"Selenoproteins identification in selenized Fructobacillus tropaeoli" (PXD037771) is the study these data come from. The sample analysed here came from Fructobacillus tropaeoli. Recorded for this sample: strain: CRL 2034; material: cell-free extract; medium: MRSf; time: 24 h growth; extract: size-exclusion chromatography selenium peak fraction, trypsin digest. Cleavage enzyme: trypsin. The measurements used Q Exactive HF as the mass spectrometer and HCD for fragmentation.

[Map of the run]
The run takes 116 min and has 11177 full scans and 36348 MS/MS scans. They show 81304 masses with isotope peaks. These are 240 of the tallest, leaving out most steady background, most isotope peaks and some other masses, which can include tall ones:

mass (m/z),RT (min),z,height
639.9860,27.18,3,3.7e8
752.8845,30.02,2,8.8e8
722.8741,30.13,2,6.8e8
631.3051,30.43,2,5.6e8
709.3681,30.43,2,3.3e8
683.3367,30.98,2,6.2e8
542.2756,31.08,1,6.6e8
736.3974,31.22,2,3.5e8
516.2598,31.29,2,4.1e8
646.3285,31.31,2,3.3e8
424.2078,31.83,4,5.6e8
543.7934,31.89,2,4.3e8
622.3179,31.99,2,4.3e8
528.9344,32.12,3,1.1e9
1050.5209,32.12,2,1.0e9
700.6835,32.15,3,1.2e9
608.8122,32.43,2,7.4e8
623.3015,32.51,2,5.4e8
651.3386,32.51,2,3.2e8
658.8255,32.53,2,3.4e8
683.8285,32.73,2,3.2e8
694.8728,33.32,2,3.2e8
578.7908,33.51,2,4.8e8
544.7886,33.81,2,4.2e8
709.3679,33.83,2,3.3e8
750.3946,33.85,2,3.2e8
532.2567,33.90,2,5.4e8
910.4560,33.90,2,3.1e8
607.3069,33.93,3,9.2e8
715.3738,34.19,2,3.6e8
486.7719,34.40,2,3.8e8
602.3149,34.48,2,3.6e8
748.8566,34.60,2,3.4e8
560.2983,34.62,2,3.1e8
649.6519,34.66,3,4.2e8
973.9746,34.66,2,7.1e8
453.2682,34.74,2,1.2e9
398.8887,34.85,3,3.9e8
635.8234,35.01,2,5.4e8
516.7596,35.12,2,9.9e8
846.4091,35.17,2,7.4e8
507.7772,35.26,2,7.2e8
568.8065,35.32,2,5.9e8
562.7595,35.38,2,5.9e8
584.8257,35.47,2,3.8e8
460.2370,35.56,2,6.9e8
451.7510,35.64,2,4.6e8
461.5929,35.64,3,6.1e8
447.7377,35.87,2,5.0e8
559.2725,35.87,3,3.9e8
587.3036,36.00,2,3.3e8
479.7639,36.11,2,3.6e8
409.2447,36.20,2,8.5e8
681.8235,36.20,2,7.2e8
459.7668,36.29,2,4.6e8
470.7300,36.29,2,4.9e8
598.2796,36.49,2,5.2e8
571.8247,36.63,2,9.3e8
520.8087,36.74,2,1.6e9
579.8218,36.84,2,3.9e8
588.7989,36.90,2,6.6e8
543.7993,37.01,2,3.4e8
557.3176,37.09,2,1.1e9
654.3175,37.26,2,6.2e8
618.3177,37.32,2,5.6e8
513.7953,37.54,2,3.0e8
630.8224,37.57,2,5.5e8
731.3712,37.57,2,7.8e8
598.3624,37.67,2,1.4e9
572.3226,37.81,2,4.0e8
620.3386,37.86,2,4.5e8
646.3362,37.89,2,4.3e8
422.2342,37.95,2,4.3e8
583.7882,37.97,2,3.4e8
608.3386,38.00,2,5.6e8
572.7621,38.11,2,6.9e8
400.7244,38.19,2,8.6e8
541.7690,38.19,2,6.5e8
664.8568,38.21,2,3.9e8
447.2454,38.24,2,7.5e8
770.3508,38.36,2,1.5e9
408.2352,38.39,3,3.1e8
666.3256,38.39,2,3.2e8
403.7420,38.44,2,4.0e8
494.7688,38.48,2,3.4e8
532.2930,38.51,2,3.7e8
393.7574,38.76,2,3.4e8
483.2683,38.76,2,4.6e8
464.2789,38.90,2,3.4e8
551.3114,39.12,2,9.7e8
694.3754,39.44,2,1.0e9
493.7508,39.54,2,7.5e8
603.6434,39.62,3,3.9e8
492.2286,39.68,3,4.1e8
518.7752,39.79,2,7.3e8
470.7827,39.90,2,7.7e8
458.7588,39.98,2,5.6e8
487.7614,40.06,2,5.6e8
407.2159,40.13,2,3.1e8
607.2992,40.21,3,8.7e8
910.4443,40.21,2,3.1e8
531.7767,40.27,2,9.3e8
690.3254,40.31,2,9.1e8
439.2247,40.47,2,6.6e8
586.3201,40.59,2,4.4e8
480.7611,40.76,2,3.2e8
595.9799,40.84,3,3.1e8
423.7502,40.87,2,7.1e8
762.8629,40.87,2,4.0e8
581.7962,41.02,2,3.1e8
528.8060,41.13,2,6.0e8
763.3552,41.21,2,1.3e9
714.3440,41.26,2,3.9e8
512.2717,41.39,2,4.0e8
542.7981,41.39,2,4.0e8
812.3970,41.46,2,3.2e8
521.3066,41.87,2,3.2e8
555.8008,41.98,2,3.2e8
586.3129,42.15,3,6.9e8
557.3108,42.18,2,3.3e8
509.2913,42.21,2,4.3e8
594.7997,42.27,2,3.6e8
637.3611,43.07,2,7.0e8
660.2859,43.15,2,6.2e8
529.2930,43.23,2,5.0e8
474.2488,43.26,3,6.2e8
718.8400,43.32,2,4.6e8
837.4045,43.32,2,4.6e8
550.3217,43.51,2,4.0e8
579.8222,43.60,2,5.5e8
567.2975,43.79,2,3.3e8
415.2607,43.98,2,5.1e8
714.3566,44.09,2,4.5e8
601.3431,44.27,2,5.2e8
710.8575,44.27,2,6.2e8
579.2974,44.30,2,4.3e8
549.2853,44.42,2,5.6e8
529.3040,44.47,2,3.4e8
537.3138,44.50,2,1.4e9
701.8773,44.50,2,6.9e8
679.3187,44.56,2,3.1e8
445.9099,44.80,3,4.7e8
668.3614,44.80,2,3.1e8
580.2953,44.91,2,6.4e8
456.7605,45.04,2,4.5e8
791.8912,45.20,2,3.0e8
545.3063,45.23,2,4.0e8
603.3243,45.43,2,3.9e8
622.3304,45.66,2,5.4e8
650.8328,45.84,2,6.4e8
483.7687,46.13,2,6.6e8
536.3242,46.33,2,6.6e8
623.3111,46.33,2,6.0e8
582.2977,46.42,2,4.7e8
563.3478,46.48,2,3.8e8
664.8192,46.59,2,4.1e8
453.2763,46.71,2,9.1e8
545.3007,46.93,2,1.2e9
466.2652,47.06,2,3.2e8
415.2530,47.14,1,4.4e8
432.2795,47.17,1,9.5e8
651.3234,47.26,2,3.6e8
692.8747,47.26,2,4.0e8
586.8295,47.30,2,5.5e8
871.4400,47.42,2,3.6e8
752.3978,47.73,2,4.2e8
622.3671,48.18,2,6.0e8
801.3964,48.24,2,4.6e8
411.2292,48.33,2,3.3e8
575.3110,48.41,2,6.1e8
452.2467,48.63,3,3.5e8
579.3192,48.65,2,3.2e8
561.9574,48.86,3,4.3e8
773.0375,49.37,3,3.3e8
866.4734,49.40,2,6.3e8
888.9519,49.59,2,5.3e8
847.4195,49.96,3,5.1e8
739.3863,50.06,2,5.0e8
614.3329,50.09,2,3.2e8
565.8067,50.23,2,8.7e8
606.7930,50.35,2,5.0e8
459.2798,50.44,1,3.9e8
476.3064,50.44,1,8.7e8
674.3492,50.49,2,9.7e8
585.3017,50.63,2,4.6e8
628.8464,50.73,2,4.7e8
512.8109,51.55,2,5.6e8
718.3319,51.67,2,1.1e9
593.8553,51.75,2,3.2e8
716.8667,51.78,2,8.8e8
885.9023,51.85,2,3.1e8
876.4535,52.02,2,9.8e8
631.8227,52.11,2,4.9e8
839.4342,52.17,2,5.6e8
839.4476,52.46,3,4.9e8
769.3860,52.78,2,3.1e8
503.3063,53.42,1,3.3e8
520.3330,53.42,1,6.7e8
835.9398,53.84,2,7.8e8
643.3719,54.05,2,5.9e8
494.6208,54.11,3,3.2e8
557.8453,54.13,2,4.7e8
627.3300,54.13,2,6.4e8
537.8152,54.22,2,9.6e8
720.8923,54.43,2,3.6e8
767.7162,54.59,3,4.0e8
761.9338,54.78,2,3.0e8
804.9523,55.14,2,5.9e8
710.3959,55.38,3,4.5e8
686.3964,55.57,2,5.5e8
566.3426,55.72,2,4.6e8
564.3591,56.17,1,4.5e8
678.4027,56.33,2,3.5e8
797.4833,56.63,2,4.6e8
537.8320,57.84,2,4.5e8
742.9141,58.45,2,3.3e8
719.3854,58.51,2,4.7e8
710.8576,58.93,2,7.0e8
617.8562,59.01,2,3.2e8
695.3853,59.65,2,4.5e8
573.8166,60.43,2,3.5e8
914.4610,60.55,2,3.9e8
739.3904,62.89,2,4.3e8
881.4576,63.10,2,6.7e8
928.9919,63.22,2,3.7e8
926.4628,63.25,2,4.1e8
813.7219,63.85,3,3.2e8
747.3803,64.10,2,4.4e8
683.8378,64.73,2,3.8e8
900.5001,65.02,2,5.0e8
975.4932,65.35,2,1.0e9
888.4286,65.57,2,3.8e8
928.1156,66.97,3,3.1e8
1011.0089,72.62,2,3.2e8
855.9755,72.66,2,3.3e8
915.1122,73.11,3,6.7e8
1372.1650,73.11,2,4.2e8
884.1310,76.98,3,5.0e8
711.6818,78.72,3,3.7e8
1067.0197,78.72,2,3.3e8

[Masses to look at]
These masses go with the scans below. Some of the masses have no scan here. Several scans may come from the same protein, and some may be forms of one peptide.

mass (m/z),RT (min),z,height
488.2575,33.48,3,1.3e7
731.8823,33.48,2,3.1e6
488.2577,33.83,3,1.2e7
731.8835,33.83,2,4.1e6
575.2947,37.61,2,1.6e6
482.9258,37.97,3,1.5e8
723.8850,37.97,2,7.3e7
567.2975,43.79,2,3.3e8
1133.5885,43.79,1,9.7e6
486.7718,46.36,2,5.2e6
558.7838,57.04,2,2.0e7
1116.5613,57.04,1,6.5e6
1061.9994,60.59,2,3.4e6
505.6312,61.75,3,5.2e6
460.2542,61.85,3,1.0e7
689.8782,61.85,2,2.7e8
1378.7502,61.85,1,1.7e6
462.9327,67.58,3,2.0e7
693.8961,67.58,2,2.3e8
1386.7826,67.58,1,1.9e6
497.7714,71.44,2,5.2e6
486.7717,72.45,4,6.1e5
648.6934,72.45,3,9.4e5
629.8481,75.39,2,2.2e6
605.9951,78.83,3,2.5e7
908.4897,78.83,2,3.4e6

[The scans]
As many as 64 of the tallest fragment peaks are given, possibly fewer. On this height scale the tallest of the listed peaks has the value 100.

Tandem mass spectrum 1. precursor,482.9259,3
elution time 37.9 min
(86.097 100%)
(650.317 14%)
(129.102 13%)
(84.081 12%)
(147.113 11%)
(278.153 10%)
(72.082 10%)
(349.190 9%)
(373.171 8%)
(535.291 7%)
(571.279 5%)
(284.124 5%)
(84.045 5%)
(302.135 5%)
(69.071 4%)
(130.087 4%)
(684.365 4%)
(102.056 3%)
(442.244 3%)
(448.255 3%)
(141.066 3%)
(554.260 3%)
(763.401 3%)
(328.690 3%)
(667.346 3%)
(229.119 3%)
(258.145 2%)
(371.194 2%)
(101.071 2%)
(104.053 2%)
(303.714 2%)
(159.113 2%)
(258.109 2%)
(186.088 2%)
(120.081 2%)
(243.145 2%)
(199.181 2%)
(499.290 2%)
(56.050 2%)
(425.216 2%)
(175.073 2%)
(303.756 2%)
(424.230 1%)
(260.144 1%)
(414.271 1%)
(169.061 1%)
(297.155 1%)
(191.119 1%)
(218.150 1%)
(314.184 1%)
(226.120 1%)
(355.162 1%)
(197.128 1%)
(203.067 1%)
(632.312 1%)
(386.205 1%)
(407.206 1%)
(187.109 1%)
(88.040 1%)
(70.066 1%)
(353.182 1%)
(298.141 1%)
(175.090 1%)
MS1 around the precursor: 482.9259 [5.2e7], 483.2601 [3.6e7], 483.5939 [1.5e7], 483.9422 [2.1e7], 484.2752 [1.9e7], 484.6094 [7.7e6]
Assigned peaks: Imm-V at 72.082; Imm-E-H2O at 84.045; Imm-K-NH3 at 84.081; Imm-L/I at 86.097; Imm-D at 88.040; Imm-Q at 101.071; Imm-E at 102.056; Imm-M at 104.053; y1-H2O at 129.102; y1-NH3 at 130.087; y1 at 147.113; internal SV-CO at 159.113; b2-NH3 at 169.061; internal DS-CO at 175.073; b2 at 186.088; internal SV at 187.109; internal DS at 203.067; internal ID at 229.119; internal NK at 243.145; internal QE at 258.109; internal SVA at 258.145; y2-H2O at 260.144; y2 at 278.153; internal DSV-H2O at 284.124; b3-NH3 at 297.155; internal DSV at 302.135; b3 at 314.184; y3 at 349.190; internal QEL-H2O at 353.182; internal QEL at 371.194; internal DSVA at 373.171; internal KQE at 386.205; b4-H2O at 424.230; b4-NH3 at 425.216; b4 at 442.244; y4 at 448.255; internal KQEL at 499.290; y5 at 535.291; b5-NH3 at 554.260; b5 at 571.279; y6-H2O at 632.312; y6 at 650.317; b6-NH3 at 667.346; b6 at 684.365; y7 at 763.401
First choice: ANKQELIDSVAMK, probability 99%
Source protein: DNA-binding protein HU (FTRO_0011000, A0A3F3H072)

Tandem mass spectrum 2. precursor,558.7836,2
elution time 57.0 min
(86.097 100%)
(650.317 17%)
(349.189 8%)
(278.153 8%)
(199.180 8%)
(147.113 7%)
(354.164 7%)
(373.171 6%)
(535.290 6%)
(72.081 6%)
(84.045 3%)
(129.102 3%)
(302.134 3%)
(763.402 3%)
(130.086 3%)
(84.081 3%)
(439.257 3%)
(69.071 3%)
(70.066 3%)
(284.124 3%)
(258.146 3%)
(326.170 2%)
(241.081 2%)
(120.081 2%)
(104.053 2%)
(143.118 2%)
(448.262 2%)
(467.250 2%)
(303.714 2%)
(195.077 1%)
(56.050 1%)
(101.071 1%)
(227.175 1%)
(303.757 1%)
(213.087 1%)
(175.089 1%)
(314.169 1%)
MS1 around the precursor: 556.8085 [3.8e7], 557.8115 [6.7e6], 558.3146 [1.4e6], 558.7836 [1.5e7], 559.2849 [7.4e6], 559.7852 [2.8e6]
Compared with scan 1, the neutral mass is about 330.20 Da lighter. Shared peaks include that scan's y1, y2, y3, y4, y5, y6 and y7. Shifted by that mass: scan 1's b5 to 241.081 (b2 here), b6 to 354.164 (b3 here).
Assigned peaks: Imm-V at 72.081; a1 at 84.045; Imm-K-NH3 at 84.081; Imm-L/I at 86.097; Imm-Q at 101.071; Imm-M at 104.053; y1-H2O at 129.102; y1-NH3 at 130.086; y1 at 147.113; internal LI-CO at 199.180; a2 at 213.087; internal LI at 227.175; b2 at 241.081; internal SVA at 258.146; y2 at 278.153; internal DSV-H2O at 284.124; internal DSV at 302.134; a3 at 326.170; y3 at 349.189; b3 at 354.164; internal DSVA at 373.171; a4 at 439.257; y4 at 448.262; b4 at 467.250; y5 at 535.290; y6 at 650.317; y7 at 763.402
First choice: (pyro)-QELIDSVAMK, probability 99%
Source protein: DNA-binding protein HU (FTRO_0011000, A0A3F3H072)

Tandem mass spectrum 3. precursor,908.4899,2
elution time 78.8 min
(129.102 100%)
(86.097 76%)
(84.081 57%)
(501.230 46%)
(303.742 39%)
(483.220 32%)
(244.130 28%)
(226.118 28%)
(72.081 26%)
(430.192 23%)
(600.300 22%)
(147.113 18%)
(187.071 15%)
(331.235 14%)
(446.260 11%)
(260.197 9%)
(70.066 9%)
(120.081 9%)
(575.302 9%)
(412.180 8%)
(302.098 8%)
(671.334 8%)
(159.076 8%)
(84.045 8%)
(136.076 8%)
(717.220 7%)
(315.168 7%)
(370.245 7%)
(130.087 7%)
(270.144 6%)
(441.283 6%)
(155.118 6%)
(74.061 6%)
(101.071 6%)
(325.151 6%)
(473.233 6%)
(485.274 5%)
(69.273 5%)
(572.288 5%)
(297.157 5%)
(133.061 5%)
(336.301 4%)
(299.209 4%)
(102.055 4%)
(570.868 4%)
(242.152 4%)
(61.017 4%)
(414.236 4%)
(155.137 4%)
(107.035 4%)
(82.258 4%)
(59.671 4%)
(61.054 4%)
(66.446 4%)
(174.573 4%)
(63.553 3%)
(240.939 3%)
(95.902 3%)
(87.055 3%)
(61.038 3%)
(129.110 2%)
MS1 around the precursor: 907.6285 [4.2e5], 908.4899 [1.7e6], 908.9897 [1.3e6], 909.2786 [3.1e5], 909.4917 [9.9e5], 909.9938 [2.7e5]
Assigned peaks: Imm-V at 72.081; Imm-E-H2O at 84.045; Imm-K-NH3 at 84.081; Imm-L/I at 86.097; Imm-E at 102.055; y1-H2O at 129.102; y1-NH3 at 130.087; y1 at 147.113; a2 at 159.076; b2 at 187.071; internal AVA at 242.152; internal DK at 244.130; y2 at 260.197; internal KAV at 299.209; b3 at 302.098; internal ADK at 315.168; y3 at 331.235; internal KAVA at 370.245; b4-H2O at 412.180; internal DKAV at 414.236; b4 at 430.192; y4 at 446.260; a5 at 473.233; b5-H2O at 483.220; b5 at 501.230; y5 at 575.302; b6 at 600.300; b7 at 671.334
First choice: DADKAVAAVLSSIEDALK, probability 99%
Source protein: DNA-binding protein HU (FTRO_0011000, A0A3F3H072)

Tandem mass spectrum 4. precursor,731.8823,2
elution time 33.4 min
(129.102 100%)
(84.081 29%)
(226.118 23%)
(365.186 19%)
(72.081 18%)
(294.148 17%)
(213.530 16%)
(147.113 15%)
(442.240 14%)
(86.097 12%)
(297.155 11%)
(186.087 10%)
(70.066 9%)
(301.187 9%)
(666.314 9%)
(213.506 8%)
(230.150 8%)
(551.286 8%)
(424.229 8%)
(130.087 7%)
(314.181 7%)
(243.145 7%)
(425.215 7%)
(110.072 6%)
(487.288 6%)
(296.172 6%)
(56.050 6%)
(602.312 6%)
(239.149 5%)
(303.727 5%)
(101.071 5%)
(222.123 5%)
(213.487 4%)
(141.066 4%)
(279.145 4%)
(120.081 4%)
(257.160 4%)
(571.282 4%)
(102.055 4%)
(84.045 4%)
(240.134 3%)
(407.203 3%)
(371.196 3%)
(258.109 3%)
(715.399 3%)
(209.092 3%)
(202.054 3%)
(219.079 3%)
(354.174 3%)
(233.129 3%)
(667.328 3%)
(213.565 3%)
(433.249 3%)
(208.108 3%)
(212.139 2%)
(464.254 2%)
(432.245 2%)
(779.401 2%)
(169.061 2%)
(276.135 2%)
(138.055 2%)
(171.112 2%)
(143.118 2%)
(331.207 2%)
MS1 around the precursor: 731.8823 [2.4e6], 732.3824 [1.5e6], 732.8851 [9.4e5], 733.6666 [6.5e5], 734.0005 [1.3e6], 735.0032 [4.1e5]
Compared with scan 1, this peptide measures about 15.99 Da heavier. The peaks in common include that scan's b2, b3, b4, b5 and y1. Moved by the same mass: scan 1's y2 to 294.148, y3 to 365.186, y4 to 464.254, y5 to 551.286, y6 to 666.314.
Assigned peaks: Imm-V at 72.081; Imm-E-H2O at 84.045; Imm-K-NH3 at 84.081; Imm-L/I at 86.097; Imm-Q at 101.071; Imm-E at 102.055; y1-H2O at 129.102; y1-NH3 at 130.087; y1 at 147.113; b2-NH3 at 169.061; b2 at 186.087; y2-CH4SO at 230.150; y2-H2O at 276.135; y2 at 294.148; b3-H2O at 296.172; b3-NH3 at 297.155; y3-CH4SO at 301.187; b3 at 314.181; y3 at 365.186; b4-H2O at 424.229; b4-NH3 at 425.215; b4 at 442.240; y4 at 464.254; y5-CH4SO at 487.288; y5 at 551.286; b5 at 571.282; y6-CH4SO at 602.312; y6 at 666.314; y7-CH4SO at 715.399; y7 at 779.401
First choice: ANKQELIDSVAM(ox)K, probability 99%
Source protein: DNA-binding protein HU (FTRO_0011000, A0A3F3H072)

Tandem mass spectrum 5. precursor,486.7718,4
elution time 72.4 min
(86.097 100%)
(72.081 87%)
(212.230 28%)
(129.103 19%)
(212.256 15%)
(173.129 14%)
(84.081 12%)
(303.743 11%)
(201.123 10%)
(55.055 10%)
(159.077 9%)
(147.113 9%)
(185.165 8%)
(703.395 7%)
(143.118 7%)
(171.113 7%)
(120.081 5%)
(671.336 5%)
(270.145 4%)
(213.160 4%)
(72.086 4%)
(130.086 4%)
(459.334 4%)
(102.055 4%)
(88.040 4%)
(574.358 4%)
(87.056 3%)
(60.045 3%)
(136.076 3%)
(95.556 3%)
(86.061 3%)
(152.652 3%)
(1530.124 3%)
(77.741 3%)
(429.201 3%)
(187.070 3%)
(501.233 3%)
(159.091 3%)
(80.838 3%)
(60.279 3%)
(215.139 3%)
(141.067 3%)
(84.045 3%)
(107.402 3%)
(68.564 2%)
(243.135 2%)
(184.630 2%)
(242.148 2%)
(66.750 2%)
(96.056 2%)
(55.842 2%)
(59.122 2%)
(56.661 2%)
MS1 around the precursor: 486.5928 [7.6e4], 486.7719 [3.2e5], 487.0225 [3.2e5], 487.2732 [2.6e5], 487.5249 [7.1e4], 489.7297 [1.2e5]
Against scan 3, the neutral mass is about 128.09 Da heavier. Recurring here: that scan's b2, b5, b7 and y1. Moved by the same mass: that scan's y3 to 459.334 (y4 here), y4 to 574.358 (y5 here), y5 to 703.395 (y6 here).
Assigned peaks: Imm-S at 60.045; Imm-V at 72.081; Imm-E-H2O at 84.045; Imm-K-NH3 at 84.081; Imm-L/I at 86.097; a1 at 88.040; Imm-E at 102.055; y1-H2O at 129.103; y1-NH3 at 130.086; internal AV-CO at 143.118; y1 at 147.113; a2 at 159.077; internal AV at 171.113; internal LS-CO at 173.129; internal VL-CO at 185.165; b2 at 187.070; internal LS at 201.123; internal VL at 213.160; internal IE-CO at 215.139; internal AVA at 242.148; internal IE at 243.135; internal IEDA at 429.201; y4 at 459.334; b5 at 501.233; y5 at 574.358; b7 at 671.336; y6 at 703.395
First choice: DADKAVAAVLSSIEDALKK, probability 90%
Source protein: DNA-binding protein HU (FTRO_0011000, A0A3F3H072)

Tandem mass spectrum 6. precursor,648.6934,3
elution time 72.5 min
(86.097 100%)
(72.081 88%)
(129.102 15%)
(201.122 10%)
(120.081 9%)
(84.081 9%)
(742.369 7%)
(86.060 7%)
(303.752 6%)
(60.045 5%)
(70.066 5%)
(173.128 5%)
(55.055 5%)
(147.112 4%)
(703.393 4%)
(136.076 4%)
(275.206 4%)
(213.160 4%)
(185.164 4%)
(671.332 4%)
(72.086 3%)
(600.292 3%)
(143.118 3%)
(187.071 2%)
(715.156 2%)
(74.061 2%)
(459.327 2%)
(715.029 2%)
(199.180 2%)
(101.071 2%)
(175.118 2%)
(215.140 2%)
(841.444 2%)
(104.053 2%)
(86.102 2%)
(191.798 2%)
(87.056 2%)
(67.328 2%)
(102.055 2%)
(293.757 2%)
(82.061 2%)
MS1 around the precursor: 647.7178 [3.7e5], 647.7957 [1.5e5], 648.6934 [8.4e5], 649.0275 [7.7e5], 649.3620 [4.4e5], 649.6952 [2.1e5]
Same neutral mass as scan 5, at another charge and at about the same time. The peaks in common include scan 5's b2, b7, y1, y4 and y6.
Assigned peaks: Imm-S at 60.045; Imm-V at 72.081; y1^2+ at 74.061; Imm-K-NH3 at 84.081; Imm-L/I at 86.097; Imm-E at 102.055; y1-H2O at 129.102; y1 at 147.112; internal LS-CO at 173.128; internal VL-CO at 185.164; b2 at 187.071; internal LS at 201.122; internal VL at 213.160; y2 at 275.206; y4 at 459.327; b6 at 600.292; b7 at 671.332; y6 at 703.393; b8 at 742.369; b9 at 841.444
First choice: DADKAVAAVLSSIEDALKK, probability 99%
Source protein: DNA-binding protein HU (FTRO_0011000, A0A3F3H072)

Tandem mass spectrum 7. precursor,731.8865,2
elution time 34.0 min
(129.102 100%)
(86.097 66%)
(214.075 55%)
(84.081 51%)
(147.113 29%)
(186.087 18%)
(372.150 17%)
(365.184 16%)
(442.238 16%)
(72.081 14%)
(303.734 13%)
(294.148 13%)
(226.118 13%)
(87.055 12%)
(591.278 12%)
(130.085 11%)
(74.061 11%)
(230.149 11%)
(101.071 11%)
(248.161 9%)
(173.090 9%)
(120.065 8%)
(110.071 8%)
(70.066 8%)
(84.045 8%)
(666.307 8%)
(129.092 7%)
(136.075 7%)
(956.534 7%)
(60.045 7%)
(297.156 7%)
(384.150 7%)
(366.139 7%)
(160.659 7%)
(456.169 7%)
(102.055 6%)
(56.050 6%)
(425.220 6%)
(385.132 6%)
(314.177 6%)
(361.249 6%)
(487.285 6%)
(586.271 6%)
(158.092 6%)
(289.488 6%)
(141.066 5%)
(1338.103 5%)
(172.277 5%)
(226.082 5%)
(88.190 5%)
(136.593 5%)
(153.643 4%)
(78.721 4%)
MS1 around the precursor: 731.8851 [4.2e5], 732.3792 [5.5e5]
Same precursor as scan 4. Shared peaks include that scan's b2, b3, b4, y1, y2, y3 and y6.
Assigned peaks: Imm-S at 60.045; Imm-V at 72.081; Imm-E-H2O at 84.045; Imm-K-NH3 at 84.081; Imm-L/I at 86.097; Imm-N at 87.055; Imm-Q at 101.071; Imm-E at 102.055; y1-H2O at 129.102; y1-NH3 at 130.085; y1 at 147.113; a2 at 158.092; b2 at 186.087; y2-CH4SO at 230.149; y2 at 294.148; b3-NH3 at 297.156; b3 at 314.177; y3 at 365.184; b4-NH3 at 425.220; b4 at 442.238; y5-CH4SO at 487.285; y6 at 666.307
First choice: ANKQELIDSVAM(ox)K, probability 90%
Source protein: DNA-binding protein HU (FTRO_0011000, A0A3F3H072)

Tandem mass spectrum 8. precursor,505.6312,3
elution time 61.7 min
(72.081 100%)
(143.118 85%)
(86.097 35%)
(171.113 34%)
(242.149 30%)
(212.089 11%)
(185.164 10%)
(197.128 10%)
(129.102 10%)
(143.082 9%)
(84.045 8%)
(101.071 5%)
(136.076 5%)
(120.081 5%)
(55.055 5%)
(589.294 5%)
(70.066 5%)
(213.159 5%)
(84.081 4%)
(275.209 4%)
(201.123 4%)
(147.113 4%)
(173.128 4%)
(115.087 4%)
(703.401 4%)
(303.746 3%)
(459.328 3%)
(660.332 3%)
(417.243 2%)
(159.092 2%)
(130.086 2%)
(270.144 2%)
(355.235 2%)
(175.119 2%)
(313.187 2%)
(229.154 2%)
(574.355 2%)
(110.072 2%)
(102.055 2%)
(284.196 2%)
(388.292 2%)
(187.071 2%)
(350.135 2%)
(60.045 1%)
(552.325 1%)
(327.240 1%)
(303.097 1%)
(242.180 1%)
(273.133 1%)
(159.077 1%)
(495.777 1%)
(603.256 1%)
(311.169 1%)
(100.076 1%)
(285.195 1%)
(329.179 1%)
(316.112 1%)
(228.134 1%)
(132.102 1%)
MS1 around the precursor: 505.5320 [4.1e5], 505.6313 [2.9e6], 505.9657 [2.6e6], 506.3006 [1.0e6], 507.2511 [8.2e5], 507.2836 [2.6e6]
Against scan 5, the neutral mass is about 429.19 Da lighter. Shared peaks include that scan's y1, y4, y5 and y6. Shifted by that mass: scan 5's b7 to 242.149 (b3 here).
Assigned peaks: Imm-S at 60.045; Imm-V at 72.081; Imm-E-H2O at 84.045; Imm-K-NH3 at 84.081; Imm-L/I at 86.097; Imm-E at 102.055; internal AA-CO at 115.087; y1-H2O at 129.102; y1-NH3 at 130.086; internal AA at 143.082; a2 at 143.118; y1 at 147.113; internal DA-CO at 159.077; b2 at 171.113; internal LS-CO at 173.128; internal VL-CO at 185.164; internal DA at 187.071; internal LS at 201.123; internal VL at 213.159; b3 at 242.149; y2 at 275.209; internal AVL at 284.196; b4 at 313.187; internal EDA at 316.112; internal AAVL at 355.235; y3 at 388.292; y4 at 459.328; y9^2+ at 495.777; y5 at 574.355; y6 at 703.401
First choice: AVAAVLSSIEDALKK, probability 99%
Source protein: DNA-binding protein HU (FTRO_0011000, A0A3F3H072)

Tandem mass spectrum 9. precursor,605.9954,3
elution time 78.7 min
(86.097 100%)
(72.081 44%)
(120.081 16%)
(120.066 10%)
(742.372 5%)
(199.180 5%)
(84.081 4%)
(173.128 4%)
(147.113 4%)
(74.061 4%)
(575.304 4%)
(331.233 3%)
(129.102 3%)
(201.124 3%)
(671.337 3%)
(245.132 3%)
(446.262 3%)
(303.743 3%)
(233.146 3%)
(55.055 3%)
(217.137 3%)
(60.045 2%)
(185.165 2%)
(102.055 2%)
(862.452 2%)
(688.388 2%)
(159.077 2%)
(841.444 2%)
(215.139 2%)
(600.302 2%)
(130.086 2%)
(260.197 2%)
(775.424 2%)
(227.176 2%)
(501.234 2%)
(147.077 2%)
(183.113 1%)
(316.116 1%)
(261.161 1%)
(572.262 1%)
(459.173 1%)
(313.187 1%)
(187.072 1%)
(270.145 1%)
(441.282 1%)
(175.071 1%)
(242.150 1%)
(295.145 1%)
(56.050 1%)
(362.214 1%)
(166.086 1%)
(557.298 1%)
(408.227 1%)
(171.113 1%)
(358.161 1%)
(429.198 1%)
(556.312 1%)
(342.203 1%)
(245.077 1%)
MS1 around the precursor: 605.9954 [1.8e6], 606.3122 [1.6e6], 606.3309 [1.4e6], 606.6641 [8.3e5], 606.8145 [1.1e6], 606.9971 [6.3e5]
The same neutral mass as scan 3, at another charge and at about the same time. The peaks in common include that scan's b5, b6, b7, y1, y2, y3, y4 and y5.
Assigned peaks: Imm-S at 60.045; Imm-V at 72.081; y1^2+ at 74.061; Imm-K-NH3 at 84.081; Imm-L/I at 86.097; Imm-E at 102.055; y1-H2O at 129.102; y1-NH3 at 130.086; internal SS-CO at 147.077; y1 at 147.113; a2 at 159.077; internal AV at 171.113; internal LS-CO at 173.128; internal SS at 175.071; internal LS-H2O at 183.113; b2 at 187.072; internal LS at 201.124; internal AVA at 242.150; internal ED at 245.077; y2 at 260.197; internal AVAA at 313.187; internal EDA at 316.116; y3 at 331.233; internal IED at 358.161; internal IEDA at 429.198; y4 at 446.262; b5 at 501.234; y5-H2O at 557.298; y5 at 575.304; b6 at 600.302; b7 at 671.337; y6 at 688.388; b8 at 742.372; y7 at 775.424; b9 at 841.444; y8 at 862.452
First choice: DADKAVAAVLSSIEDALK, probability 99%
Source protein: DNA-binding protein HU (FTRO_0011000, A0A3F3H072)

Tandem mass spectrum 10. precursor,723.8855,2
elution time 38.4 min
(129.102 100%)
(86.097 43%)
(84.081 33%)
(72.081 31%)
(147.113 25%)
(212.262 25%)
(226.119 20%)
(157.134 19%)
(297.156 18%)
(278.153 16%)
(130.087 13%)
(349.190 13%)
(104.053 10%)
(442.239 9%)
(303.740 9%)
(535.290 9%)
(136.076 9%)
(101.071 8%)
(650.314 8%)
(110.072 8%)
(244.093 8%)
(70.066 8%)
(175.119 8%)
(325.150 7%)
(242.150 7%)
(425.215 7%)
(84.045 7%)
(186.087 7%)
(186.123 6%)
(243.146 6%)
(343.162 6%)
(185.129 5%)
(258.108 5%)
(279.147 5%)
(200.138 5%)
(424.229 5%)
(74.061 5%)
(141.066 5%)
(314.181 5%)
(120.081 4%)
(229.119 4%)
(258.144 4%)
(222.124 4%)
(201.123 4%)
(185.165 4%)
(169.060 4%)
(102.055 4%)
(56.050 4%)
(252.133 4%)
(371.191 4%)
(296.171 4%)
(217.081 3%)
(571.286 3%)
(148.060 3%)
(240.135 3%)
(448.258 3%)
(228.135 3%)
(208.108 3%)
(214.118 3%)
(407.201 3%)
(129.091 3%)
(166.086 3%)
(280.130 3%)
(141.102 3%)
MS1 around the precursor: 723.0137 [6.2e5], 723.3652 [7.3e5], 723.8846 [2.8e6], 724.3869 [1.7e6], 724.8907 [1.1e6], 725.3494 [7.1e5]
The same neutral mass as scan 1, at another charge and at about the same time. Shared peaks include that scan's b4, b5, y1, y2, y3, y4, y5 and y6.
Assigned peaks: Imm-V at 72.081; Imm-E-H2O at 84.045; Imm-K-NH3 at 84.081; Imm-L/I at 86.097; Imm-Q at 101.071; Imm-E at 102.055; Imm-M at 104.053; y1-H2O at 129.102; y1-NH3 at 130.087; y1 at 147.113; b2-NH3 at 169.060; b2 at 186.087; internal SVA-H2O at 240.135; internal SVA at 258.144; y2 at 278.153; b3-H2O at 296.171; b3-NH3 at 297.156; b3 at 314.181; y3 at 349.190; internal QEL at 371.191; b4-H2O at 424.229; b4-NH3 at 425.215; b4 at 442.239; y4 at 448.258; y5 at 535.290; b5 at 571.286; y6 at 650.314
First choice: ANKQELIDSVAMK, probability 99%
Source protein: DNA-binding protein HU (FTRO_0011000, A0A3F3H072)

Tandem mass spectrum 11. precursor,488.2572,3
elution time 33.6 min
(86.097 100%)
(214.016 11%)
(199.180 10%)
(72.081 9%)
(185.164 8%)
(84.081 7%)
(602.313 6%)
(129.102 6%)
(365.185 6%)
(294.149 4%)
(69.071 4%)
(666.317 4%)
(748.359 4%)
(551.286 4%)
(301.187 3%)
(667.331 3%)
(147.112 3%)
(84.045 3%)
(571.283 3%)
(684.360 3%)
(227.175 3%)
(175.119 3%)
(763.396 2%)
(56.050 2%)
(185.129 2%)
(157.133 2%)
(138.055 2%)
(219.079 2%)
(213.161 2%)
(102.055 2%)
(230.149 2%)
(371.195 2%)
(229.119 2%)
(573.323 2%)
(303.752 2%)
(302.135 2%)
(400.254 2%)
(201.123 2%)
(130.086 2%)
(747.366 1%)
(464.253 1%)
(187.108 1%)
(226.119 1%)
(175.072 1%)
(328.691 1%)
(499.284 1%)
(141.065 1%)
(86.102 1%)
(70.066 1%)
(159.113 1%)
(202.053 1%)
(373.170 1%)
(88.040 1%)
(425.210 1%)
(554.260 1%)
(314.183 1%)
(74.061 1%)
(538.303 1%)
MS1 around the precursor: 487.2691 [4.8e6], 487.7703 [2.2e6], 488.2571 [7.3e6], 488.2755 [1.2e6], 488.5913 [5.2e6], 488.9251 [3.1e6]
The same neutral mass as scan 4, at another charge and at about the same time. Recurring here: that scan's b3, b5, y1, y2, y3, y4, y5 and y6.
Assigned peaks: Imm-V at 72.081; y1^2+ at 74.061; Imm-E-H2O at 84.045; Imm-K-NH3 at 84.081; Imm-L/I at 86.097; Imm-D at 88.040; Imm-E at 102.055; y1-H2O at 129.102; y1-NH3 at 130.086; y1 at 147.112; internal SV-CO at 159.113; internal SV at 187.108; internal LI-CO at 199.180; internal ID-CO at 201.123; internal AM(ox) at 219.079; internal LI at 227.175; internal ID at 229.119; y2-CH4SO at 230.149; y2 at 294.149; y3-CH4SO at 301.187; internal DSV at 302.135; b3 at 314.183; y3 at 365.185; internal QEL at 371.195; internal DSVA at 373.170; y4-CH4SO at 400.254; b4-NH3 at 425.210; y4 at 464.253; internal KQEL at 499.284; y5 at 551.286; b5-NH3 at 554.260; b5 at 571.283; y6-CH4SO at 602.313; y6 at 666.317; b6-NH3 at 667.331; b6 at 684.360
First choice: ANKQELIDSVAM(ox)K, probability 99%
Source protein: DNA-binding protein HU (FTRO_0011000, A0A3F3H072)

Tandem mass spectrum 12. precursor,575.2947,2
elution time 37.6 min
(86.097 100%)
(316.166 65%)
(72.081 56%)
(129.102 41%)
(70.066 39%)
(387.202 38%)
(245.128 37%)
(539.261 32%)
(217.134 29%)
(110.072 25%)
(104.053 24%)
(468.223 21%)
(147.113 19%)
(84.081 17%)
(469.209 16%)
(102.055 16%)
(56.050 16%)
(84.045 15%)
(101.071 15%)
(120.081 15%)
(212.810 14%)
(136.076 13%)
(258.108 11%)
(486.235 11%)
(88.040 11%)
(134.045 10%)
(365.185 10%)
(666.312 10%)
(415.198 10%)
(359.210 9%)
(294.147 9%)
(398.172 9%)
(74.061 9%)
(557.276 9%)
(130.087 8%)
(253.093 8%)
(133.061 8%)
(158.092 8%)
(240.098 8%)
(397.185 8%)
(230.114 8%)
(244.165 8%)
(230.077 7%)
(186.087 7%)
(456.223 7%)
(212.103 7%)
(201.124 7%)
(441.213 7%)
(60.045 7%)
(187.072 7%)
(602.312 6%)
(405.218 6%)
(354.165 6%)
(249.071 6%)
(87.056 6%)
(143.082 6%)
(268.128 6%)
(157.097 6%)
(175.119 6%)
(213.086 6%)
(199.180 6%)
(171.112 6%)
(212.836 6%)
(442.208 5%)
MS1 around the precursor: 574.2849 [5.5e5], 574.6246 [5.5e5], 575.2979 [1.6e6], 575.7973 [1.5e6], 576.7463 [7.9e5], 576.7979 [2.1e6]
Compared with scan 11, the neutral mass is about 313.17 Da lighter. The peaks in common include scan 11's y1, y2, y3 and y6. Shifted by that mass: that scan's b5 to 258.108 (b2 here).
Assigned peaks: Imm-S at 60.045; Imm-V at 72.081; Imm-E-H2O at 84.045; Imm-K-NH3 at 84.081; Imm-L/I at 86.097; Imm-D at 88.040; a1 at 101.071; Imm-E at 102.055; Imm-M at 104.053; y1-H2O at 129.102; y1-NH3 at 130.087; y1 at 147.113; a2 at 230.114; b2-H2O at 240.098; b2 at 258.108; y2 at 294.147; b3-NH3 at 354.165; y3 at 365.185; y6-CH4SO at 602.312; y6 at 666.312
First choice: QELIDSVAM(ox)K, probability 99%
Source protein: DNA-binding protein HU (FTRO_0011000, A0A3F3H072)

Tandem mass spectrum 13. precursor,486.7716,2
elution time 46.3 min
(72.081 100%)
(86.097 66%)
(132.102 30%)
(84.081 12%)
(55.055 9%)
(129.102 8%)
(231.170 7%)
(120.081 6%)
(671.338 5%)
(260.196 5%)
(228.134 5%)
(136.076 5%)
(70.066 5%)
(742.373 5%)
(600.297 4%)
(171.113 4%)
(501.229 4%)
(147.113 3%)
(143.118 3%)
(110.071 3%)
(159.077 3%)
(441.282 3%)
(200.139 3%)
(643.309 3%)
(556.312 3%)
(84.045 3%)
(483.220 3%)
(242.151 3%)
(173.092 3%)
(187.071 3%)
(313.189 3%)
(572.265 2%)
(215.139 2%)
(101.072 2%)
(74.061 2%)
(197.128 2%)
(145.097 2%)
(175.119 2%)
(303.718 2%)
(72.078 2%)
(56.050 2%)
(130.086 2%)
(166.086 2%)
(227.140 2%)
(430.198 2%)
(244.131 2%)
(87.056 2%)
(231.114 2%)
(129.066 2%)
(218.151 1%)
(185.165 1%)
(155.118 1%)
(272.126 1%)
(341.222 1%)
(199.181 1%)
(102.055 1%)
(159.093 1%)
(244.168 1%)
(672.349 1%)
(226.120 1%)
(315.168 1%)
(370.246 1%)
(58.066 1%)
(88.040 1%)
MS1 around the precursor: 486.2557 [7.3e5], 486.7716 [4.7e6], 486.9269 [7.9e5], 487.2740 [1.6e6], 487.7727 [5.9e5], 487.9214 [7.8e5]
Compared with scan 9, the neutral mass is about 843.44 Da lighter. Shared peaks include that scan's b2, b5, b6, b7 and b8.
Assigned peaks: Imm-V at 72.081; Imm-K-NH3 at 84.081; Imm-L/I at 86.097; a1 at 88.040; y1 at 132.102; internal AV-CO at 143.118; a2 at 159.077; internal AV at 171.113; b2 at 187.071; internal KA at 200.139; y2 at 231.170; internal AVA at 242.151; internal DK at 244.131; internal AVAA at 313.189; internal ADK at 315.168; internal KAVA at 370.246; b4 at 430.198; b5-H2O at 483.220; b5 at 501.229; b6 at 600.297; b7 at 671.338; b8 at 742.373
First choice: DADKAVAAVL, probability 99%
Source protein: DNA-binding protein HU (FTRO_0011000, A0A3F3H072)

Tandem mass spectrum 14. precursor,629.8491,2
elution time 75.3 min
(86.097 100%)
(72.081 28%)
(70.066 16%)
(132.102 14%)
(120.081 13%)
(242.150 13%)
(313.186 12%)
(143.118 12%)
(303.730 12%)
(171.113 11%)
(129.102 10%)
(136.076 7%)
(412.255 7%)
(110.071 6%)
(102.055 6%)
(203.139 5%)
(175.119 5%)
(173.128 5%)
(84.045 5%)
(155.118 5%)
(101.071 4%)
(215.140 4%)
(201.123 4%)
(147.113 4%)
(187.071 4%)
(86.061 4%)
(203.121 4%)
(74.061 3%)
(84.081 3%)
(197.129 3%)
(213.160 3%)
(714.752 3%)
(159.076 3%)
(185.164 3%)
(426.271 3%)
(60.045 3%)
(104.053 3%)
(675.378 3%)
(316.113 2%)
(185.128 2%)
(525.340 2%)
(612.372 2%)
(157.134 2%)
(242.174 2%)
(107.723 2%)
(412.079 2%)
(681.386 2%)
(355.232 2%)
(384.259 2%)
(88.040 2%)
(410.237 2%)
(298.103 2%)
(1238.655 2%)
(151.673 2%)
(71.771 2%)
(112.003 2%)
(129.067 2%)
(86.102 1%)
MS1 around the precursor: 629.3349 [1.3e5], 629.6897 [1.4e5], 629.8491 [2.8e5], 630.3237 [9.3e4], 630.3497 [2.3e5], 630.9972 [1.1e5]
Relative to scan 8, this peptide measures about 256.19 Da lighter. Recurring here: scan 8's b2, b3 and b4. Moved by the same mass: scan 8's y3 to 132.102 (y1 here), y4 to 203.139 (y2 here).
Assigned peaks: Imm-S at 60.045; Imm-V at 72.081; Imm-E-H2O at 84.045; Imm-L/I at 86.097; Imm-D at 88.040; Imm-E at 102.055; y1 at 132.102; a2 at 143.118; internal DA-CO at 159.076; b2 at 171.113; internal LS-CO at 173.128; y2-H2O at 185.128; internal VL-CO at 185.164; internal DA at 187.071; internal LS at 201.123; y2 at 203.139; internal VL at 213.160; b3 at 242.150; internal EDA-H2O at 298.103; b4 at 313.186; internal EDA at 316.113; internal AAVL at 355.232; a5 at 384.259; b5 at 412.255; b6 at 525.340; b7 at 612.372; b8-H2O at 681.386
First choice: AVAAVLSSIEDAL, probability 99%
Source protein: DNA-binding protein HU (FTRO_0011000, A0A3F3H072)

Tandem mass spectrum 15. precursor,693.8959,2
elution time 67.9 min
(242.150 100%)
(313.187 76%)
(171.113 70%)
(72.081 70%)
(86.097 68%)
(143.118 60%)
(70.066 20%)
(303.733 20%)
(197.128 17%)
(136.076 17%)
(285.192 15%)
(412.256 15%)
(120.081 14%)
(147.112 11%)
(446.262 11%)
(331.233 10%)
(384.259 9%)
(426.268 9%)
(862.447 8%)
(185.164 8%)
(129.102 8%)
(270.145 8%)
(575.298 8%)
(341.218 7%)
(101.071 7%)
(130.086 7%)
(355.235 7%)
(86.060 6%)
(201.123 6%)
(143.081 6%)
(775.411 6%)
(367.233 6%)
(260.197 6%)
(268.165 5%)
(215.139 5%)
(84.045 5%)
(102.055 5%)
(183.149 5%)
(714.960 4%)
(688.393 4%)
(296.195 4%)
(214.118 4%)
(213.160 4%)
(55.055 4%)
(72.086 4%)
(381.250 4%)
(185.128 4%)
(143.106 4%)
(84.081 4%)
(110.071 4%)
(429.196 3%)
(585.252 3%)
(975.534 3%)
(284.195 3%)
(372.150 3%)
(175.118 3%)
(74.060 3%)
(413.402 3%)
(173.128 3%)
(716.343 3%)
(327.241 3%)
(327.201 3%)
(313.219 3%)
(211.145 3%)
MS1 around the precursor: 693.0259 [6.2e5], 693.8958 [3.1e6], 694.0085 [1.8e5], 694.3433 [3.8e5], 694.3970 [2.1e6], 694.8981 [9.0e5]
Against scan 14, this peptide measures about 128.09 Da heavier. The peaks in common include scan 14's b2, b3, b4 and b5. Shifted by that mass: that scan's y1 to 260.197 (y2 here), y2 to 331.233 (y3 here).
Assigned peaks: Imm-V at 72.081; Imm-E-H2O at 84.045; Imm-K-NH3 at 84.081; Imm-L/I at 86.097; Imm-E at 102.055; y1-H2O at 129.102; y1-NH3 at 130.086; internal AA at 143.081; a2 at 143.118; y1 at 147.112; b2 at 171.113; internal LS-CO at 173.128; internal AL at 185.128; internal VL-CO at 185.164; internal LS at 201.123; internal VL at 213.160; b3 at 242.150; y2 at 260.197; internal AVL at 284.195; a4 at 285.192; b4 at 313.187; y3 at 331.233; internal VAAV at 341.218; internal AAVL at 355.235; a5 at 384.259; b5 at 412.256; internal IEDA at 429.196; y4 at 446.262; y5 at 575.298; y6 at 688.393; y7 at 775.411; y8 at 862.447; y9 at 975.534
First choice: AVAAVLSSIEDALK, probability 99%
Source protein: DNA-binding protein HU (FTRO_0011000, A0A3F3H072)

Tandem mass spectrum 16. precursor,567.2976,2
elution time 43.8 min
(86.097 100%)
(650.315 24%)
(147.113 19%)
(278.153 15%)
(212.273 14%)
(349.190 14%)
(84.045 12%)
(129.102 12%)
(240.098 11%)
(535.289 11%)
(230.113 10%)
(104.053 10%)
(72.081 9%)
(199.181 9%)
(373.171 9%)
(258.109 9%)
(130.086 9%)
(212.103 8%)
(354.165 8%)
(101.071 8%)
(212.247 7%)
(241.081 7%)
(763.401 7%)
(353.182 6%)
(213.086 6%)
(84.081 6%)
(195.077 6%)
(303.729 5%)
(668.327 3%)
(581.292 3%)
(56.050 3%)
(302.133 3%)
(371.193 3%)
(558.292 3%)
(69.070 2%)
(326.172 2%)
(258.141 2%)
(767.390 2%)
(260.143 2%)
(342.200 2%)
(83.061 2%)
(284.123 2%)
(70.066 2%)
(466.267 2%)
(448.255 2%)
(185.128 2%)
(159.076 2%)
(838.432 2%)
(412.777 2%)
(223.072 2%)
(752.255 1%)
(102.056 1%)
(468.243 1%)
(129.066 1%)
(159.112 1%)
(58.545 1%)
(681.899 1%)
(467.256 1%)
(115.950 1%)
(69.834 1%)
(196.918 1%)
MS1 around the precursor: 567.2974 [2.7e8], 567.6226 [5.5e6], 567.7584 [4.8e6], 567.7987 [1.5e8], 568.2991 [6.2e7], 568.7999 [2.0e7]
Against scan 12, the neutral mass is about 15.99 Da lighter. The peaks in common include that scan's b2 and y1. Moved by the same mass: that scan's y2 to 278.153, y3 to 349.190, y6 to 650.315.
Assigned peaks: Imm-V at 72.081; Imm-E-H2O at 84.045; Imm-K-NH3 at 84.081; Imm-L/I at 86.097; a1 at 101.071; Imm-E at 102.056; Imm-M at 104.053; y1-H2O at 129.102; y1-NH3 at 130.086; y1 at 147.113; a2 at 230.113; b2-H2O at 240.098; b2-NH3 at 241.081; b2 at 258.109; y2-H2O at 260.143; y2 at 278.153; internal DSV-H2O at 284.123; internal DSV at 302.133; internal LID at 342.200; y3 at 349.190; b3-H2O at 353.182; b3-NH3 at 354.165; b3 at 371.193; internal DSVA at 373.171; y4 at 448.255; b4-H2O at 466.267; y5 at 535.289; prec-H2O^2+ at 558.292; b5-H2O at 581.292; y6 at 650.315; b6-H2O at 668.327; y7 at 763.401; b7-H2O at 767.390; b8-H2O at 838.432
First choice: QELIDSVAMK, probability 99%
Source protein: DNA-binding protein HU (FTRO_0011000, A0A3F3H072)

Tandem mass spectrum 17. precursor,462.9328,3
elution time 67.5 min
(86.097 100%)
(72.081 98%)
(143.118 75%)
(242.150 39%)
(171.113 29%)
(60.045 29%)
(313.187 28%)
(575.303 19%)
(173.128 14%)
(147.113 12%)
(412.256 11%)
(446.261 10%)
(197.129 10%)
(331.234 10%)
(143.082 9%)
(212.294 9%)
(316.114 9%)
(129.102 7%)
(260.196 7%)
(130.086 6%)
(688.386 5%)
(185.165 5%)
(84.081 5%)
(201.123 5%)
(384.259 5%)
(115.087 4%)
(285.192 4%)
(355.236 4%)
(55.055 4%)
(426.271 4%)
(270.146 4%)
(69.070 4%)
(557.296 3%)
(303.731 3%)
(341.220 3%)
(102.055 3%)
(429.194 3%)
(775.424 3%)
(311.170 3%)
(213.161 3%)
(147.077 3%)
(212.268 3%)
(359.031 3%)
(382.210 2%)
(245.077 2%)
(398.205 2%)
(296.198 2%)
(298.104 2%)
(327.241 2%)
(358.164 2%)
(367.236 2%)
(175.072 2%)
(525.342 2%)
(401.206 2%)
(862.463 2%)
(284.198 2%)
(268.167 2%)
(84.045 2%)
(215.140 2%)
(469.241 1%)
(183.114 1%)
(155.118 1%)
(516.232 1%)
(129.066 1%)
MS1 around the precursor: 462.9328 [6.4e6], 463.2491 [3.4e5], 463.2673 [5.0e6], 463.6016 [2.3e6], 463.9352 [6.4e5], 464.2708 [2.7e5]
The same neutral mass as scan 15, at another charge and at about the same time. The peaks in common include scan 15's b5, y1, y2, y3, y4, y5, y6 and y7.
Assigned peaks: Imm-S at 60.045; Imm-V at 72.081; Imm-E-H2O at 84.045; Imm-K-NH3 at 84.081; Imm-L/I at 86.097; Imm-E at 102.055; internal AA-CO at 115.087; y1-H2O at 129.102; y1-NH3 at 130.086; internal AA at 143.082; a2 at 143.118; internal SS-CO at 147.077; y1 at 147.113; b2 at 171.113; internal LS-CO at 173.128; internal SS at 175.072; internal LS-H2O at 183.114; internal VL-CO at 185.165; internal LS at 201.123; internal VL at 213.161; b3 at 242.150; internal ED at 245.077; y2 at 260.196; internal AVL at 284.198; a4 at 285.192; internal EDA-H2O at 298.104; b4 at 313.187; internal EDA at 316.114; y3 at 331.234; internal VAAV at 341.220; internal AAVL at 355.236; a5 at 384.259; b5 at 412.256; internal IEDA at 429.194; y4 at 446.261; b6 at 525.342; y5-H2O at 557.296; y5 at 575.303; y6 at 688.386; y7 at 775.424
First choice: AVAAVLSSIEDALK, probability 99%
Source protein: DNA-binding protein HU (FTRO_0011000, A0A3F3H072)

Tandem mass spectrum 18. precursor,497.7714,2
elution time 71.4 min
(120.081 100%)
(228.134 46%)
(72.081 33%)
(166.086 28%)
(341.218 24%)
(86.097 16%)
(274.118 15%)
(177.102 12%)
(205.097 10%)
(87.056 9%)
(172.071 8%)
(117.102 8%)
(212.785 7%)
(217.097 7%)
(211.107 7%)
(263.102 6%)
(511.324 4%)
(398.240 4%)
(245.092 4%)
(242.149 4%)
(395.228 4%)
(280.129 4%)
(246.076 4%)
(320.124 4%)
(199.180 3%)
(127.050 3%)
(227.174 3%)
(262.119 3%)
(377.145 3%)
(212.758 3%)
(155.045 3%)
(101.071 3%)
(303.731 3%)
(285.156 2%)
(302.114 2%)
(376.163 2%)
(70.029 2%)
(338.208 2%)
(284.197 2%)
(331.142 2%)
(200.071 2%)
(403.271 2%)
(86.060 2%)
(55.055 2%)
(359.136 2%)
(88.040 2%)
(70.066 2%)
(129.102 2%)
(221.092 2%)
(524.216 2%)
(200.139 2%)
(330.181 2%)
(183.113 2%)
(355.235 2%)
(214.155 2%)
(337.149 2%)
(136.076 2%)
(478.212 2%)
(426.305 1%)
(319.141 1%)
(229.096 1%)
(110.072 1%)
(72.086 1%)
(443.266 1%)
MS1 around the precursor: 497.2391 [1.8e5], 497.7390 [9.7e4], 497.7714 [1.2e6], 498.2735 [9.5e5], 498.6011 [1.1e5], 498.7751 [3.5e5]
Assigned peaks: Imm-V at 72.081; Imm-L/I at 86.097; Imm-N at 87.056; Imm-Q at 101.071; Imm-F at 120.081; y1 at 166.086; internal GN at 172.071; internal GF-CO at 177.102; internal LI-CO at 199.180; a2 at 200.139; internal GF at 205.097; b2-NH3 at 211.107; internal QL-CO at 214.155; internal LI at 227.174; b2 at 228.134; internal QL at 242.149; y2-H2O at 262.119; y2-NH3 at 263.102; y2 at 280.129; internal LIG at 284.197; y3-H2O at 319.141; y3-NH3 at 320.124; y3 at 337.149; b3 at 341.218; internal QLI at 355.235; internal GFGN at 376.163; b5 at 511.324; y5-NH3 at 524.216
First choice: VQLIGFGNF, probability 99%
Source protein: DNA-binding protein HU (FTRO_0011000, A0A3F3H072)

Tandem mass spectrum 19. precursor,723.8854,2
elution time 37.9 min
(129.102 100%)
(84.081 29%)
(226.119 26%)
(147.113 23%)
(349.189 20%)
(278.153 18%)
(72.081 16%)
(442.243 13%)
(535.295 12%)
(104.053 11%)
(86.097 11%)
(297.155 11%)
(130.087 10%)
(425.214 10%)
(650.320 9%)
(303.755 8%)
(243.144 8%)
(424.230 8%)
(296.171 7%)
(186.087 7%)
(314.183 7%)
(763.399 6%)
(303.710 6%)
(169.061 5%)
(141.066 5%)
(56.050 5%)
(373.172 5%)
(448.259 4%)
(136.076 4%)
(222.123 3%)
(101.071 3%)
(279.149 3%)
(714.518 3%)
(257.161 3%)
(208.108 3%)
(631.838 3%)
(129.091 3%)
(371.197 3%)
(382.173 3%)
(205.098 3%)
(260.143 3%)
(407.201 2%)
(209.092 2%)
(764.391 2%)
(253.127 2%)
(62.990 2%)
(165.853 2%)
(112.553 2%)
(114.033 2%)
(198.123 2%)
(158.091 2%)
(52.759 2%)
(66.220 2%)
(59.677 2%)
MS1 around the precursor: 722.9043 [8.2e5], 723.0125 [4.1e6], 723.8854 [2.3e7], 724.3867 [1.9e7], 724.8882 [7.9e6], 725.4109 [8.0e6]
Same precursor as scan 10 and at about the same time. The peaks in common include scan 10's b3, b4, y1, y2, y3, y4, y5 and y6.
Assigned peaks: Imm-V at 72.081; Imm-K-NH3 at 84.081; Imm-L/I at 86.097; Imm-Q at 101.071; Imm-M at 104.053; y1-H2O at 129.102; y1-NH3 at 130.087; y1 at 147.113; a2 at 158.091; b2-NH3 at 169.061; b2 at 186.087; internal NK at 243.144; internal KQ at 257.161; y2-H2O at 260.143; y2 at 278.153; b3-H2O at 296.171; b3-NH3 at 297.155; b3 at 314.183; y3 at 349.189; internal DSVA at 373.172; b4-H2O at 424.230; b4-NH3 at 425.214; b4 at 442.243; y4 at 448.259; y5 at 535.295; y6 at 650.320; y7 at 763.399
First choice: ANKQELIDSVAMK, probability 99%
Source protein: DNA-binding protein HU (FTRO_0011000, A0A3F3H072)

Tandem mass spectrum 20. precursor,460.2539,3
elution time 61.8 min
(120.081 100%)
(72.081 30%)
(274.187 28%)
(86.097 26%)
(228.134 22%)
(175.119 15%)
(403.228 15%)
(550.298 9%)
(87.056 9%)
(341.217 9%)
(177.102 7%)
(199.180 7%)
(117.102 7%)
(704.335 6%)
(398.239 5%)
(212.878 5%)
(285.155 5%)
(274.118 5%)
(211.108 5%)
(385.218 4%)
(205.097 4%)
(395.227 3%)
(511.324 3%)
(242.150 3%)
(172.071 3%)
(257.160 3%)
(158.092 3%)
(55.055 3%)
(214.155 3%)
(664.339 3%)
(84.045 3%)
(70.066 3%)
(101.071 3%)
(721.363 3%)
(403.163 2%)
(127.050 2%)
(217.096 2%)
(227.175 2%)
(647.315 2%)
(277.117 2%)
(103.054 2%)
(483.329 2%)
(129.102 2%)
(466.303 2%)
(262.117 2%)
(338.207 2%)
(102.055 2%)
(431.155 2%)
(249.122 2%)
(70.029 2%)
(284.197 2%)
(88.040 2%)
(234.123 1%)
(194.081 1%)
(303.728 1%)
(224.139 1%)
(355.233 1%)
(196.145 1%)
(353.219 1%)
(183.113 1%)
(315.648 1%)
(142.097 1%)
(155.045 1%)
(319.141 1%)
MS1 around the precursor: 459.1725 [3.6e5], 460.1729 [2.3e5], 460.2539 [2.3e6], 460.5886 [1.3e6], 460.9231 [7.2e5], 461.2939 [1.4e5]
Against scan 18, the neutral mass is about 384.21 Da heavier. Recurring here: scan 18's b2, b3 and b5. Moved by the same mass: scan 18's y1 to 550.298 (y4 here), y2 to 664.339 (y5 here), y3 to 721.363 (y6 here).
Assigned peaks: Imm-V at 72.081; Imm-E-H2O at 84.045; Imm-L/I at 86.097; Imm-N at 87.056; Imm-Q at 101.071; Imm-E at 102.055; Imm-F at 120.081; y1-NH3 at 158.092; internal GN at 172.071; y1 at 175.119; internal GF-CO at 177.102; internal LI-CO at 199.180; internal GF at 205.097; b2-NH3 at 211.108; internal QL-CO at 214.155; internal LI at 227.175; b2 at 228.134; internal NF-CO at 234.123; internal QL at 242.150; internal FE-CO at 249.122; y2-NH3 at 257.160; internal NF at 262.117; y2 at 274.187; internal FE at 277.117; internal LIG at 284.197; internal FGN at 319.141; b3 at 341.217; internal QLI at 355.233; y3-H2O at 385.218; y3 at 403.228; a5 at 483.329; b5 at 511.324; y4 at 550.298; y5-NH3 at 647.315; y5 at 664.339; y6-NH3 at 704.335; y6 at 721.363
First choice: VQLIGFGNFEVR, probability 99%
Source protein: DNA-binding protein HU (FTRO_0011000, A0A3F3H072)

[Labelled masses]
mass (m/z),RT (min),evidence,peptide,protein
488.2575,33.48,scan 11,ANKQELIDSVAM(ox)K,DNA-binding protein HU (A0A3F3H072)
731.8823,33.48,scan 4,ANKQELIDSVAM(ox)K,DNA-binding protein HU (A0A3F3H072)
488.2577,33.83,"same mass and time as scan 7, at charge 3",ANKQELIDSVAM(ox)K,DNA-binding protein HU (A0A3F3H072)
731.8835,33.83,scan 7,ANKQELIDSVAM(ox)K,DNA-binding protein HU (A0A3F3H072)
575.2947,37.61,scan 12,QELIDSVAM(ox)K,DNA-binding protein HU (A0A3F3H072)
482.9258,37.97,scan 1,ANKQELIDSVAMK,DNA-binding protein HU (A0A3F3H072)
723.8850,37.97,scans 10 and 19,ANKQELIDSVAMK,DNA-binding protein HU (A0A3F3H072)
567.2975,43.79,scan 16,QELIDSVAMK,DNA-binding protein HU (A0A3F3H072)
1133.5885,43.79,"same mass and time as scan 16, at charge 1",QELIDSVAMK,DNA-binding protein HU (A0A3F3H072)
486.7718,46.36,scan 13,DADKAVAAVL,DNA-binding protein HU (A0A3F3H072)
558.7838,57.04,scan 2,(pyro)-QELIDSVAMK,DNA-binding protein HU (A0A3F3H072)
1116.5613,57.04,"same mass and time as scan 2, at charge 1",(pyro)-QELIDSVAMK,DNA-binding protein HU (A0A3F3H072)
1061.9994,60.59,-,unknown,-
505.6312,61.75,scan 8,AVAAVLSSIEDALKK,DNA-binding protein HU (A0A3F3H072)
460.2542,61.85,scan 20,VQLIGFGNFEVR,DNA-binding protein HU (A0A3F3H072)
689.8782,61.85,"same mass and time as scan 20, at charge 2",VQLIGFGNFEVR,DNA-binding protein HU (A0A3F3H072)
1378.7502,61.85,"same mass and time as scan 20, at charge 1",VQLIGFGNFEVR,DNA-binding protein HU (A0A3F3H072)
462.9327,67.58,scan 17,AVAAVLSSIEDALK,DNA-binding protein HU (A0A3F3H072)
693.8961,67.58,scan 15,AVAAVLSSIEDALK,DNA-binding protein HU (A0A3F3H072)
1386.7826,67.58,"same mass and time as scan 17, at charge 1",AVAAVLSSIEDALK,DNA-binding protein HU (A0A3F3H072)
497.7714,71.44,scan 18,VQLIGFGNF,DNA-binding protein HU (A0A3F3H072)
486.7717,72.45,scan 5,DADKAVAAVLSSIEDALKK,DNA-binding protein HU (A0A3F3H072)
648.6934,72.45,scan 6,DADKAVAAVLSSIEDALKK,DNA-binding protein HU (A0A3F3H072)
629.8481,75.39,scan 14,AVAAVLSSIEDAL,DNA-binding protein HU (A0A3F3H072)
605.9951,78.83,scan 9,DADKAVAAVLSSIEDALK,DNA-binding protein HU (A0A3F3H072)
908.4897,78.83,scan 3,DADKAVAAVLSSIEDALK,DNA-binding protein HU (A0A3F3H072)

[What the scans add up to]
- Scans 1, 2, 3, 4, 5, 6, 7, 8, 9, 10, 11, 12, 13, 14, 15, 16, 17, 18, 19 and 20: 10 peptides of DNA-binding protein HU (FTRO_0011000, A0A3F3H072). These scans cover residues 2-14, 21-39 and 43-54 of its 91 residues.